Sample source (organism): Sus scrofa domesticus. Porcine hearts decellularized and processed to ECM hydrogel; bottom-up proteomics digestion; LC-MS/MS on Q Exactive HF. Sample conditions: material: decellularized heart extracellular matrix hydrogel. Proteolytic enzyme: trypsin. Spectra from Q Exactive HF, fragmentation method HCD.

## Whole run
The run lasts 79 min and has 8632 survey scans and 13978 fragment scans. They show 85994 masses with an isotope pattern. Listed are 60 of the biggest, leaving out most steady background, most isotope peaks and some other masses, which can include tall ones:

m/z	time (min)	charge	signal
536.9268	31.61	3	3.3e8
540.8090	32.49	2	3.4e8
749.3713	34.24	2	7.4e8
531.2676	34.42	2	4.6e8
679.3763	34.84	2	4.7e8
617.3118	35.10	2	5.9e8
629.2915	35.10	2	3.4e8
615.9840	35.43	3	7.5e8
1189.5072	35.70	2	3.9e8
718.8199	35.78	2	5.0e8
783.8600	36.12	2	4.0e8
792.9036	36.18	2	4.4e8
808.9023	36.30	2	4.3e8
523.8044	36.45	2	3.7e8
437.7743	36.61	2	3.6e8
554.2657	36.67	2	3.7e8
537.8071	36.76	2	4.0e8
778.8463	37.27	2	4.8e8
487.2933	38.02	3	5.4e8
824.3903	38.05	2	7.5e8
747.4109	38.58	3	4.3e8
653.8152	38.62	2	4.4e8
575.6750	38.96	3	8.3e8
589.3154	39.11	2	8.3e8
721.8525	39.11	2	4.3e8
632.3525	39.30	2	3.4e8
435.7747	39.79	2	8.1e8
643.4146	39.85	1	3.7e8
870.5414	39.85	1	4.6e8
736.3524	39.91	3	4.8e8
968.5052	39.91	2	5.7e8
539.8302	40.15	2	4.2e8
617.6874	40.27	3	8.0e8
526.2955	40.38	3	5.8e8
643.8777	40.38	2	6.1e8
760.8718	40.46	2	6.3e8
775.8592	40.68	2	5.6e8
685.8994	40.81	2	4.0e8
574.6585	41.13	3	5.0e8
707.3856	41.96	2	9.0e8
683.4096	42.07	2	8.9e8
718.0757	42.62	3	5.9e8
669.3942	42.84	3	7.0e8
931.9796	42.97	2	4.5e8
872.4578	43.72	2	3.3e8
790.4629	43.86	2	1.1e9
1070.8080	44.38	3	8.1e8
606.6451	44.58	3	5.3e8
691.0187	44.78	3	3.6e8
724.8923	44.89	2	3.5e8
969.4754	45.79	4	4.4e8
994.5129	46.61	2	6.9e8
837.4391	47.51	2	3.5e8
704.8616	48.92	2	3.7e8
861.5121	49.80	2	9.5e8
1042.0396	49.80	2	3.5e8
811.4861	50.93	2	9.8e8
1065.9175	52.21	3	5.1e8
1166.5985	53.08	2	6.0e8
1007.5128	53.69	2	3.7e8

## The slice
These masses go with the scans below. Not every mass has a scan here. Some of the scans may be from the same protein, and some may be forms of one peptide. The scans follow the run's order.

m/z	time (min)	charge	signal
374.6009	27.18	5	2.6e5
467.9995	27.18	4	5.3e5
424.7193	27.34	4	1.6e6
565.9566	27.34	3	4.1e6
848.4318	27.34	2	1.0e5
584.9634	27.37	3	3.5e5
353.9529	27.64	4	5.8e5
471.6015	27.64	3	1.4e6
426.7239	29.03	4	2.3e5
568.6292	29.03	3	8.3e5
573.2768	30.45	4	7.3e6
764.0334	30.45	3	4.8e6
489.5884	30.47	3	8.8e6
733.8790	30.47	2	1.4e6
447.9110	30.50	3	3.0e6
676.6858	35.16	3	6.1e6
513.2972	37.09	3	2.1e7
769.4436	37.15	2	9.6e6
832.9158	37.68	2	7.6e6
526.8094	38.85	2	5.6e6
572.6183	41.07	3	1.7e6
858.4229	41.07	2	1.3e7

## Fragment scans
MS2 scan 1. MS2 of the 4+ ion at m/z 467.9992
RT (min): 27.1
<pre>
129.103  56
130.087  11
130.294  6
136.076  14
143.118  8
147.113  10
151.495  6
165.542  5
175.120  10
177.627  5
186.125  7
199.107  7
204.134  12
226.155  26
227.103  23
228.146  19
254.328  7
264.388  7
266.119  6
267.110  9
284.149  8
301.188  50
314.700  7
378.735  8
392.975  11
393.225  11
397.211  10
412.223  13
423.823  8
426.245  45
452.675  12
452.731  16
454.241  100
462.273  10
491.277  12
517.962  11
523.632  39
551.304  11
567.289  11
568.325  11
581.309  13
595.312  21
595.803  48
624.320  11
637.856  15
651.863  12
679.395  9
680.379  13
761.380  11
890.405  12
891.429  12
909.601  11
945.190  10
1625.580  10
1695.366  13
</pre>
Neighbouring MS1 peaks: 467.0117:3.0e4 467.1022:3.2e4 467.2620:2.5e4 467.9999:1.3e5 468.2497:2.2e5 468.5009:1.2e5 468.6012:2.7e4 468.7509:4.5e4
Shortlist:
1) RAPEPKPEFHIHEPGK: near certain, 99%
From: Titin (A0A8D0P1X1)
Fragment matches: 147.113 y(1); 204.134 y(2); 301.188 y(3); 567.289 y(5); 284.149 y(5)++; 680.379 y(6); 595.803 y(10)++; 228.146 b(2); 454.241 b(4); 551.304 b(5); 679.395 b(6); 595.312 b(10)++; 397.211 b(10)+++; 651.863 b(11)++; 129.103 y(1)-H2O; 130.087 y(1)-NH3; 186.125 y(2)-H2O; 412.223 y(4)-H2O; 426.245 a(4); 199.107 internal PE-CO; 226.155 internal PK; 227.103 internal PE; 267.110 internal HE; 624.320 internal PEFHI; 761.380 internal PEFHIH

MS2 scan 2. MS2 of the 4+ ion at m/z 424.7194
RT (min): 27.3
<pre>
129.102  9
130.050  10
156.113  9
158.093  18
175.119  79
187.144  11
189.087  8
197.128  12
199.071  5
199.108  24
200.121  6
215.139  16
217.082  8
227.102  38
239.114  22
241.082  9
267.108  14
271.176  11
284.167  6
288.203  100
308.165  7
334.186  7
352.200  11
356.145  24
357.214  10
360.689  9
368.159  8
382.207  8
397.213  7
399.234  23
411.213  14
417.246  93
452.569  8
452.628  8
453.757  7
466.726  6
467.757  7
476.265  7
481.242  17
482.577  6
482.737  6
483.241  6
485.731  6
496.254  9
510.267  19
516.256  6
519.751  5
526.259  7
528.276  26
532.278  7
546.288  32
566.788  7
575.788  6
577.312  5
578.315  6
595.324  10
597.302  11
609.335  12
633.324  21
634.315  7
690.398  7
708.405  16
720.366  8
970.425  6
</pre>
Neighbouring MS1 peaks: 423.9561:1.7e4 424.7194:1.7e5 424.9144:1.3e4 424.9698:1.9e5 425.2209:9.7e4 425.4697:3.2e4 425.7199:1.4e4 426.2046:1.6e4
Shortlist:
1) ITHEKVPEESEELR: near certain, 99%
From: Titin (A0A8D0P1X1)
Fragment matches: 175.119 y(1); 288.203 y(2); 417.246 y(3); 546.288 y(4); 633.324 y(5); 215.139 b(2); 352.200 b(3); 481.242 b(4); 609.335 b(5); 708.405 b(6); 467.757 b(8)++; 532.278 b(9)++; 575.788 b(10)++; 158.093 y(1)-NH3; 271.176 y(2)-NH3; 399.234 y(3)-H2O; 200.121 y(3)-H2O++; 528.276 y(4)-H2O; 485.731 y(8)-H2O++; 197.128 b(2)-H2O; 334.186 b(3)-H2O; 690.398 b(6)-H2O; 566.788 b(10)-H2O++; 187.144 a(2); 189.087 internal ES-CO; 199.071 internal ES-H2O; 199.108 internal PE-CO; 217.082 internal ES; 227.102 internal PE; 239.114 internal TH; 267.108 internal HE; 356.145 internal PEE; 357.214 internal EKV; 368.159 internal THE; 496.254 internal THEK

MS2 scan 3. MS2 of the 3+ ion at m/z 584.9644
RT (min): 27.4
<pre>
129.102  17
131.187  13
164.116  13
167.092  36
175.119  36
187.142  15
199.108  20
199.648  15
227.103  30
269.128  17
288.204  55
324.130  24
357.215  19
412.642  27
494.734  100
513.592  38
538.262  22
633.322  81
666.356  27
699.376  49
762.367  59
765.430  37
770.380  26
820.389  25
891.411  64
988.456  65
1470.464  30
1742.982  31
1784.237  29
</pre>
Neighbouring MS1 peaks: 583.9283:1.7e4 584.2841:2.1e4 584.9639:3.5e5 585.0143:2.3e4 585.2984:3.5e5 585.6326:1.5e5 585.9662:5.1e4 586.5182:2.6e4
Relative to scan 2, this peptide measures about 57.02 Da heavier. Recurring here: that scan's y(1), y(2) and y(5). Shifted by that mass: that scan's b(4) to 538.262, b(5) to 666.356, b(6) to 765.430.
Shortlist:
1) [+57.0215]-ITHEKVPEESEELR: toss-up, 60%
2) ITH[+57.0215]EKVPEESEELR: long shot, 10%
These differ only in where the modification sits.
From: Titin (A0A8D0P1X1), if the peptide is right
Fragment matches, taking the likeliest candidate: 175.119 y(1); 288.204 y(2); 633.322 y(5); 762.367 y(6); 891.411 y(7); 988.456 y(8); 494.734 y(8)++; 538.262 b(4); 666.356 b(5); 765.430 b(6); 199.108 internal PE-CO; 227.103 internal PE; 357.215 internal EKV

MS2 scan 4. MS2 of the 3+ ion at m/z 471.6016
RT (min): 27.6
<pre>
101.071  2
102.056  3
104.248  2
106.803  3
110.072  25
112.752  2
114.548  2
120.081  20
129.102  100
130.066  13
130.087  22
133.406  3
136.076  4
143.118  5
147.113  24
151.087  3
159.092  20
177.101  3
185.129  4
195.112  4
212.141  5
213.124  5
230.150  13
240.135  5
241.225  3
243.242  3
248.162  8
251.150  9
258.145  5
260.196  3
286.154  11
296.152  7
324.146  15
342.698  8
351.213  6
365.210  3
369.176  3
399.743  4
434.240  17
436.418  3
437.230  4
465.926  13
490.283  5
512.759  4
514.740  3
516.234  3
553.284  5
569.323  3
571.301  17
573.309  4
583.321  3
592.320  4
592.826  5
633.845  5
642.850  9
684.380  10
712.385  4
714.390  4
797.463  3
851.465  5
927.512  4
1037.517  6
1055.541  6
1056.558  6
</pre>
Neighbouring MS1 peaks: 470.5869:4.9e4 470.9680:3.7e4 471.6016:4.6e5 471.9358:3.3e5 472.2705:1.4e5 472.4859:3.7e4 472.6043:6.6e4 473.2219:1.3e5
Shortlist:
1) KTKEELLHWTK: near certain, 99%
From: Titin (A0A8D0P1X1)
Fragment matches: 147.113 y(1); 248.162 y(2); 434.240 y(3); 571.301 y(4); 286.154 y(4)++; 684.380 y(5); 342.698 y(5)++; 797.463 y(6); 1055.541 y(8); 592.320 y(9)++; 642.850 y(10)++; 230.150 b(2); 365.210 b(6)++; 490.283 b(8)++; 583.321 b(9)++; 633.845 b(10)++; 129.102 y(1)-H2O; 130.087 y(1)-NH3; 553.284 y(4)-H2O; 212.141 b(2)-H2O; 213.124 b(2)-NH3; 712.385 b(6)-NH3; 465.926 prec-NH3+++; 240.135 internal KE-H2O; 251.150 internal LH; 258.145 internal KE; 296.152 internal HW-CO; 324.146 internal HW; 437.230 internal LHW; 102.056 imm. E; 110.072 imm. H; 159.092 imm. W; 592.826 y(9)++ isotope

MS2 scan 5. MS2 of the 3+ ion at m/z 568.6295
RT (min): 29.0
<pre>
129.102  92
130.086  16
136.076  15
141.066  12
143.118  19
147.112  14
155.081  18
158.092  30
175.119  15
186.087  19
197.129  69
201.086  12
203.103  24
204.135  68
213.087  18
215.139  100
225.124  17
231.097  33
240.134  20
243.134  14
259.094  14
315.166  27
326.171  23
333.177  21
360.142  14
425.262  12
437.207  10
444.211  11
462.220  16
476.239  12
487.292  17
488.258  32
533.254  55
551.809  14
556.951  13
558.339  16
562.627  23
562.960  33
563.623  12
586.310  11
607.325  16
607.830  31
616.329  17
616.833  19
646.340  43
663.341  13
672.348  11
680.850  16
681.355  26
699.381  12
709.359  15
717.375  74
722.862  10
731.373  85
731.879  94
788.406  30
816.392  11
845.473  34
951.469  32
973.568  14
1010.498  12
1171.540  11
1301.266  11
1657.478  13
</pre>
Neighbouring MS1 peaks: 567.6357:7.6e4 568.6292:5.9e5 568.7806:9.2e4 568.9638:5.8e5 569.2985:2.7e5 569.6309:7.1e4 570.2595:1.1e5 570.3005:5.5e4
Shortlist:
1) ELTEEEKKALAEEGK: near certain, 99%
From: Titin (A0A8D0P1X1)
Fragment matches: 147.112 y(1); 204.135 y(2); 333.177 y(3); 462.220 y(4); 533.254 y(5); 646.340 y(6); 717.375 y(7); 845.473 y(8); 973.568 y(9); 487.292 y(9)++; 551.809 y(10)++; 616.329 y(11)++; 680.850 y(12)++; 731.373 y(13)++; 243.134 b(2); 586.310 b(10)++; 129.102 y(1)-H2O; 130.086 y(1)-NH3; 315.166 y(3)-H2O; 444.211 y(4)-H2O; 607.325 y(11)-H2O++; 722.862 y(13)-NH3++; 225.124 b(2)-H2O; 326.171 b(3)-H2O; 215.139 a(2); 562.627 prec-H2O+++; 201.086 internal AE; 203.103 internal TE-CO; 213.087 internal TE-H2O; 231.097 internal TE; 259.094 internal EE; 360.142 internal TEE; 562.960 prec-H2O+++ isotope; 616.833 y(11)++ isotope; 731.879 y(13)++ isotope

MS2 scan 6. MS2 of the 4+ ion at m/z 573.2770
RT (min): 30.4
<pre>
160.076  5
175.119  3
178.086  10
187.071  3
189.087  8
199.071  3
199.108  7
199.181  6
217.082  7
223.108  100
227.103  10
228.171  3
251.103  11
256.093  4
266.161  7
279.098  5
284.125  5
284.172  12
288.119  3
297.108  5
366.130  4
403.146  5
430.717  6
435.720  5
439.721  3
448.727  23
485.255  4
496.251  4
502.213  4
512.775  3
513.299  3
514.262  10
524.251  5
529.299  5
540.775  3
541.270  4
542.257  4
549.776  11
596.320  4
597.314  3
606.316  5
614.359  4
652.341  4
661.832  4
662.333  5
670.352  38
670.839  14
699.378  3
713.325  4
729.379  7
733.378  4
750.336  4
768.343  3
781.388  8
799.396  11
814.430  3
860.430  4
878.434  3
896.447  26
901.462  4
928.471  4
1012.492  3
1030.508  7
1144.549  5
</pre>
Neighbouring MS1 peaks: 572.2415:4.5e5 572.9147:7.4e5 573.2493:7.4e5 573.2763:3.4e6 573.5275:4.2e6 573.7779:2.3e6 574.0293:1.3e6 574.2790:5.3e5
Shortlist:
1) SYDTGEVKVTAENPEGVTEHK: very likely, 90%
From: Titin (A0A8D0P1X1)
Fragment matches: 284.172 y(2); 514.262 y(4); 670.352 y(6); 799.396 y(7); 896.447 y(8); 448.727 y(8)++; 251.103 b(2); 366.130 b(3); 266.161 y(2)-H2O; 496.251 y(4)-H2O; 652.341 y(6)-H2O; 781.388 y(7)-H2O; 878.434 y(8)-H2O; 439.721 y(8)-H2O++; 223.108 a(2); 187.071 internal GE; 189.087 internal DT-CO; 199.071 internal DT-H2O; 199.108 internal PE-CO; 217.082 internal DT; 227.103 internal PE; 228.171 internal VK; 279.098 internal YD; 284.125 internal PEG; 288.119 internal TGE; 403.146 internal DTGE

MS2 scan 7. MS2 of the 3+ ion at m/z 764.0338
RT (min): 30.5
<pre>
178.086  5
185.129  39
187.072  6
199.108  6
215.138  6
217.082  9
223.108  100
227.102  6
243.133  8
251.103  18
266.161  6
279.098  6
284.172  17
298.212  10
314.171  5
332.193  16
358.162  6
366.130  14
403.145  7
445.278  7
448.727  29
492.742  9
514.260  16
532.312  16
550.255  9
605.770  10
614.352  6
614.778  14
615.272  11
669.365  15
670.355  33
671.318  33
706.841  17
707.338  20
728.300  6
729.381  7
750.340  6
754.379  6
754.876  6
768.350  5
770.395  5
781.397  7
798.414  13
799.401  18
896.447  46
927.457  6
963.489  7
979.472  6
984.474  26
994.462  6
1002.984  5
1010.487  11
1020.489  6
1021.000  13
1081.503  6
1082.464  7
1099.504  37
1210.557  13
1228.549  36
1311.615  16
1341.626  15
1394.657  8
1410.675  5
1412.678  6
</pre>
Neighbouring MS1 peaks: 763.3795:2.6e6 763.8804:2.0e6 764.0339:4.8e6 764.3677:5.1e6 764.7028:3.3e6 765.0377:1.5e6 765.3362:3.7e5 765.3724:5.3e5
The same neutral mass as scan 6, in a different charge state and at about the same time. Shared peaks include that scan's b(2), b(3), y(2), y(4), y(6), y(7), y(8) and y(8)++.
Shortlist:
1) SYDTGEVKVTAENPEGVTEHK: near certain, 99%
From: Titin (A0A8D0P1X1)
Fragment matches: 284.172 y(2); 514.260 y(4); 670.355 y(6); 799.401 y(7); 896.447 y(8); 448.727 y(8)++; 1010.487 y(9); 1210.557 y(11); 1311.615 y(12); 1410.675 y(13); 1020.489 y(19)++; 251.103 b(2); 366.130 b(3); 979.472 b(9); 1394.657 b(13); 266.161 y(2)-H2O; 781.397 y(7)-H2O; 223.108 a(2); 187.072 internal GE; 199.108 internal PE-CO; 217.082 internal DT; 227.102 internal PE; 279.098 internal YD; 403.145 internal DTGE

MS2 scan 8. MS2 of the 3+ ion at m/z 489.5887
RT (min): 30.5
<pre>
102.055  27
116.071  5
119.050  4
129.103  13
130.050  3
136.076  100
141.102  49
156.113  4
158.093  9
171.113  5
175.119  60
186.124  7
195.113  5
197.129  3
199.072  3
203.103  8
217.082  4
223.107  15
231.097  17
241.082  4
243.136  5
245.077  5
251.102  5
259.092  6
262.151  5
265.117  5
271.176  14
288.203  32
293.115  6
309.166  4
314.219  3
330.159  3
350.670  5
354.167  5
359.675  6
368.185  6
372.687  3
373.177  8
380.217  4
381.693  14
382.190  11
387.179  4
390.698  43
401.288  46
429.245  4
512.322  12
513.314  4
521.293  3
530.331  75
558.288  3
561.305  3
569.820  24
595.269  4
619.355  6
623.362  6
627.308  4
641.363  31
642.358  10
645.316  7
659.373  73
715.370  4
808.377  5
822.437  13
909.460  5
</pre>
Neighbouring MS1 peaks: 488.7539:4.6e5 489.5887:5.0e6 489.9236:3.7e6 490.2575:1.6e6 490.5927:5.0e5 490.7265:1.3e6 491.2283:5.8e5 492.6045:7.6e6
Shortlist:
1) [+57.0215]-KKDESYEELLR: very likely, 85%
From: Titin (A0A8D0P1X1)
Fragment matches: 175.119 y(1); 288.203 y(2); 401.288 y(3); 530.331 y(4); 659.373 y(5); 822.437 y(6); 909.460 y(7); 186.124 b(1); 314.219 b(2); 429.245 b(3); 558.288 b(4); 645.316 b(5); 808.377 b(6); 158.093 y(1)-NH3; 271.176 y(2)-NH3; 512.322 y(4)-H2O; 641.363 y(5)-H2O; 627.308 b(5)-H2O; 199.072 internal ES-H2O; 217.082 internal ES; 223.107 internal SY-CO; 231.097 internal EE-CO; 241.082 internal EE-H2O; 243.136 internal EL; 245.077 internal DE; 251.102 internal SY; 259.092 internal EE; 265.117 internal YE-CO; 293.115 internal YE; 102.055 imm. E; 136.076 imm. Y

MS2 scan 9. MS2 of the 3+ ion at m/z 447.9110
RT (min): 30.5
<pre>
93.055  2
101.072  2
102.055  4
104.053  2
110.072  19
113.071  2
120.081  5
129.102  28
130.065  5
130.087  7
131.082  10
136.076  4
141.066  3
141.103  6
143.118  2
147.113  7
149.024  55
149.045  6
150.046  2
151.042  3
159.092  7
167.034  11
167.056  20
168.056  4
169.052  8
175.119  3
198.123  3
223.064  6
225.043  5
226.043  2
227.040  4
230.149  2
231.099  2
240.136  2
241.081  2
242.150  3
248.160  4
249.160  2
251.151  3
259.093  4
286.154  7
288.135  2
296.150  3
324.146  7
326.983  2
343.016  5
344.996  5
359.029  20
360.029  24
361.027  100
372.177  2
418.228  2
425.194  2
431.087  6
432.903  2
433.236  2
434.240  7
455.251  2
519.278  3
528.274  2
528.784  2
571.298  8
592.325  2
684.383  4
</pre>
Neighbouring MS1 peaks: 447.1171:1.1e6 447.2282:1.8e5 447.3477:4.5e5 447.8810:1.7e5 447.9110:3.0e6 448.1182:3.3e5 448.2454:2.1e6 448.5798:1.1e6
Against scan 4, the neutral mass is about 71.07 Da lighter. The peaks in common include scan 4's y(1), y(2), y(3), y(4), y(4)++, y(5) and y(9)++.
Shortlist:
1) [+57.0215]-TKEELLHWTK: likely, 70%
From: Titin (A0A8D0P1X1), if the peptide is right
Fragment matches: 147.113 y(1); 248.160 y(2); 434.240 y(3); 571.298 y(4); 286.154 y(4)++; 684.383 y(5); 528.274 y(8)++; 592.325 y(9)++; 129.102 y(1)-H2O; 130.087 y(1)-NH3; 230.149 y(2)-H2O; 519.278 y(8)-H2O++; 131.082 a(1); 102.055 imm. E; 110.072 imm. H; 159.092 imm. W

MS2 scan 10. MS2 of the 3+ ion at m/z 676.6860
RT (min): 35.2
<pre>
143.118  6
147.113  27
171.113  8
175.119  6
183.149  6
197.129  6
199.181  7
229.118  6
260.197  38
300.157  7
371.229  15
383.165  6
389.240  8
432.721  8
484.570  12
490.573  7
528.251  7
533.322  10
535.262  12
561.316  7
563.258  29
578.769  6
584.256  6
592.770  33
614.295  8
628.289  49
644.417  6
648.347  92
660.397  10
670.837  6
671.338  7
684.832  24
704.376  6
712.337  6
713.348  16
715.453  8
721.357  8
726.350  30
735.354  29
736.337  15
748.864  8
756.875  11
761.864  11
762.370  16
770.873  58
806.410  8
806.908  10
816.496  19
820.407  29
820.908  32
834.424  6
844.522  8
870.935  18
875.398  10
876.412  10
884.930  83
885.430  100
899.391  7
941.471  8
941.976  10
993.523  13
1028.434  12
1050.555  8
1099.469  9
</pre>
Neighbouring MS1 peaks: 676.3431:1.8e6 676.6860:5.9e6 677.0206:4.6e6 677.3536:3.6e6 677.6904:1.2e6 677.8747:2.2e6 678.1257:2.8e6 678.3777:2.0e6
Shortlist:
1) RRTEEGYYEAITAVELK: near certain, 99%
From: Titin (A0A8D0P1X1)
Fragment matches: 147.113 y(1); 260.197 y(2); 389.240 y(3); 660.397 y(6); 844.522 y(8); 528.251 b(8)++; 592.770 b(9)++; 628.289 b(10)++; 684.832 b(11)++; 735.354 b(12)++; 770.873 b(13)++; 820.407 b(14)++; 884.930 b(15)++; 941.471 b(16)++; 371.229 y(3)-H2O; 712.337 b(6)-NH3; 875.398 b(7)-NH3; 584.256 b(9)-NH3++; 726.350 b(12)-H2O++; 761.864 b(13)-H2O++; 876.412 b(15)-NH3++; 143.118 internal AV-CO; 171.113 internal AV; 229.118 internal VE; 300.157 internal AVE; 762.370 b(13)-H2O++ isotope; 820.908 b(14)++ isotope; 885.430 b(15)++ isotope; 941.976 b(16)++ isotope

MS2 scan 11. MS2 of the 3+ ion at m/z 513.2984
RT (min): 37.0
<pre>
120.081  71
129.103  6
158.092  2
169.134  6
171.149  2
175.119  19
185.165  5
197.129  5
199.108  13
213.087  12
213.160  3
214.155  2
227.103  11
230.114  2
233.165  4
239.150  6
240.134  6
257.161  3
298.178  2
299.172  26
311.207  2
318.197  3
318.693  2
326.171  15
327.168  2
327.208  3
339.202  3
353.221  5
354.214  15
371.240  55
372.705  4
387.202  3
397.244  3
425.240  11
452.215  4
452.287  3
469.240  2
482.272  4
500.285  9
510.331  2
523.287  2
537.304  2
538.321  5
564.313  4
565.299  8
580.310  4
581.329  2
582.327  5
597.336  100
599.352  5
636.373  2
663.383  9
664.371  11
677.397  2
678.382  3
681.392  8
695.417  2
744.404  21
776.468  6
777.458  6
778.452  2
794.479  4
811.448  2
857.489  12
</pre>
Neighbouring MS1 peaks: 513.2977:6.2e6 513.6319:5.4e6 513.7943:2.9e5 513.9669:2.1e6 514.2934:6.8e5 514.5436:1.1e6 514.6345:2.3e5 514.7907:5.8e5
Shortlist:
1) QKPDIVLFPEPVR: near certain, 99%
From: Titin (A0A8D0P1X1)
Fragment matches: 175.119 y(1); 371.240 y(3); 500.285 y(4); 597.336 y(5); 299.172 y(5)++; 744.404 y(6); 372.705 y(6)++; 857.489 y(7); 257.161 b(2); 354.214 b(3); 469.240 b(4); 582.327 b(5); 681.392 b(6); 794.479 b(7); 158.092 y(1)-NH3; 482.272 y(4)-H2O; 580.310 y(5)-NH3; 239.150 b(2)-H2O; 240.134 b(2)-NH3; 120.081 b(2)-H2O++; 452.215 b(4)-NH3; 564.313 b(5)-H2O; 565.299 b(5)-NH3; 663.383 b(6)-H2O; 664.371 b(6)-NH3; 776.468 b(7)-H2O; 777.458 b(7)-NH3; 169.134 internal PV-CO; 185.165 internal IV-CO; 197.129 internal PV; 199.108 internal PE-CO; 213.087 internal PD; 213.160 internal IV; 227.103 internal PE; 326.171 internal PDI; 425.240 internal PDIV; 538.321 internal PDIVL

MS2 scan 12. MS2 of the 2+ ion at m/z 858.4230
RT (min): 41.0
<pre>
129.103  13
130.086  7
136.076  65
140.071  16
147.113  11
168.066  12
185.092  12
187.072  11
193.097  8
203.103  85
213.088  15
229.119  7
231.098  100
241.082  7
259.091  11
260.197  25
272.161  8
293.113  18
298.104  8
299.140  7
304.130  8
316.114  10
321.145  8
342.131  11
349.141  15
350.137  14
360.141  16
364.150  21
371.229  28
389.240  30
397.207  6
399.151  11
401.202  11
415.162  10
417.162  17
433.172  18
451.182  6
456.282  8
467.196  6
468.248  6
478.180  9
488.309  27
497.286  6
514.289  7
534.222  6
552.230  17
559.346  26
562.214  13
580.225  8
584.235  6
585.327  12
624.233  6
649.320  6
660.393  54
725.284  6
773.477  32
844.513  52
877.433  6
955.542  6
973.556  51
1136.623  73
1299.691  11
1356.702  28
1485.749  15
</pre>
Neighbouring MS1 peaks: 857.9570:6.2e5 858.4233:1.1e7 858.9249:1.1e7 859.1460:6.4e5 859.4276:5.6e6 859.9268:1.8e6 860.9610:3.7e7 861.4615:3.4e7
Compared with scan 10, the neutral mass is about 312.20 Da lighter. The peaks in common include scan 10's y(1), y(2), y(3), y(6) and y(8).
Shortlist:
1) TEEGYYEAITAVELK: near certain, 99%
From: Titin (A0A8D0P1X1)
Fragment matches: 147.113 y(1); 260.197 y(2); 389.240 y(3); 488.309 y(4); 559.346 y(5); 660.393 y(6); 773.477 y(7); 844.513 y(8); 973.556 y(9); 1136.623 y(10); 1299.691 y(11); 1356.702 y(12); 1485.749 y(13); 231.098 b(2); 360.141 b(3); 417.162 b(4); 580.225 b(5); 129.103 y(1)-H2O; 130.086 y(1)-NH3; 371.229 y(3)-H2O; 955.542 y(9)-H2O; 213.088 b(2)-H2O; 342.131 b(3)-H2O; 399.151 b(4)-H2O; 562.214 b(5)-H2O; 725.284 b(6)-H2O; 203.103 a(2); 552.230 a(5); 187.072 internal EG; 229.119 internal VE; 241.082 internal EE-H2O; 259.091 internal EE; 272.161 internal TAV; 293.113 internal YE; 298.104 internal EEG-H2O; 316.114 internal EEG; 350.137 internal EGY; 364.150 internal YEA; 401.202 internal TAVE; 136.076 imm. Y

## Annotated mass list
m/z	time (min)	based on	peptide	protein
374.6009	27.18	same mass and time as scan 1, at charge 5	RAPEPKPEFHIHEPGK	Titin (A0A8D0P1X1)
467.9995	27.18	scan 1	RAPEPKPEFHIHEPGK	Titin (A0A8D0P1X1)
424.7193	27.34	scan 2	ITHEKVPEESEELR	Titin (A0A8D0P1X1)
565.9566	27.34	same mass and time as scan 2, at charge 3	ITHEKVPEESEELR	Titin (A0A8D0P1X1)
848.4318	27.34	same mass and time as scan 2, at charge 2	ITHEKVPEESEELR	Titin (A0A8D0P1X1)
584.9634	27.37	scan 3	[+57.0215]-ITHEKVPEESEELR (uncertain)	Titin (A0A8D0P1X1), if the peptide is right
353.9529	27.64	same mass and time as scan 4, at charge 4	KTKEELLHWTK	Titin (A0A8D0P1X1)
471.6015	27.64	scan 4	KTKEELLHWTK	Titin (A0A8D0P1X1)
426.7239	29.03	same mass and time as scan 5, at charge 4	ELTEEEKKALAEEGK	Titin (A0A8D0P1X1)
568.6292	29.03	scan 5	ELTEEEKKALAEEGK	Titin (A0A8D0P1X1)
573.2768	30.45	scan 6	SYDTGEVKVTAENPEGVTEHK	Titin (A0A8D0P1X1)
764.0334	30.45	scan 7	SYDTGEVKVTAENPEGVTEHK	Titin (A0A8D0P1X1)
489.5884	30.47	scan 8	[+57.0215]-KKDESYEELLR	Titin (A0A8D0P1X1)
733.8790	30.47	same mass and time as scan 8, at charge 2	[+57.0215]-KKDESYEELLR	Titin (A0A8D0P1X1)
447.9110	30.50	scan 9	[+57.0215]-TKEELLHWTK (uncertain)	Titin (A0A8D0P1X1), if the peptide is right
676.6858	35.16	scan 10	RRTEEGYYEAITAVELK	Titin (A0A8D0P1X1)
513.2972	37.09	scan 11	QKPDIVLFPEPVR	Titin (A0A8D0P1X1)
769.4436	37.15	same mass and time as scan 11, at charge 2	QKPDIVLFPEPVR	Titin (A0A8D0P1X1)
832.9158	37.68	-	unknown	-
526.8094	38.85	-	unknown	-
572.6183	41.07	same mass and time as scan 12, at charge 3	TEEGYYEAITAVELK	Titin (A0A8D0P1X1)
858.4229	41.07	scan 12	TEEGYYEAITAVELK	Titin (A0A8D0P1X1)

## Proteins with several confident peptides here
- Scans 1, 2, 4, 5, 6, 7, 8, 10, 11 and 12: 9 peptides of Titin (A0A8D0P1X1). These scans cover residues 1789-1801, 1854-1874, 1891-1906, 1935-1948, 1953-1969 and 1972-2008 of its 27034 residues. Scans 3 and 9 may belong here too.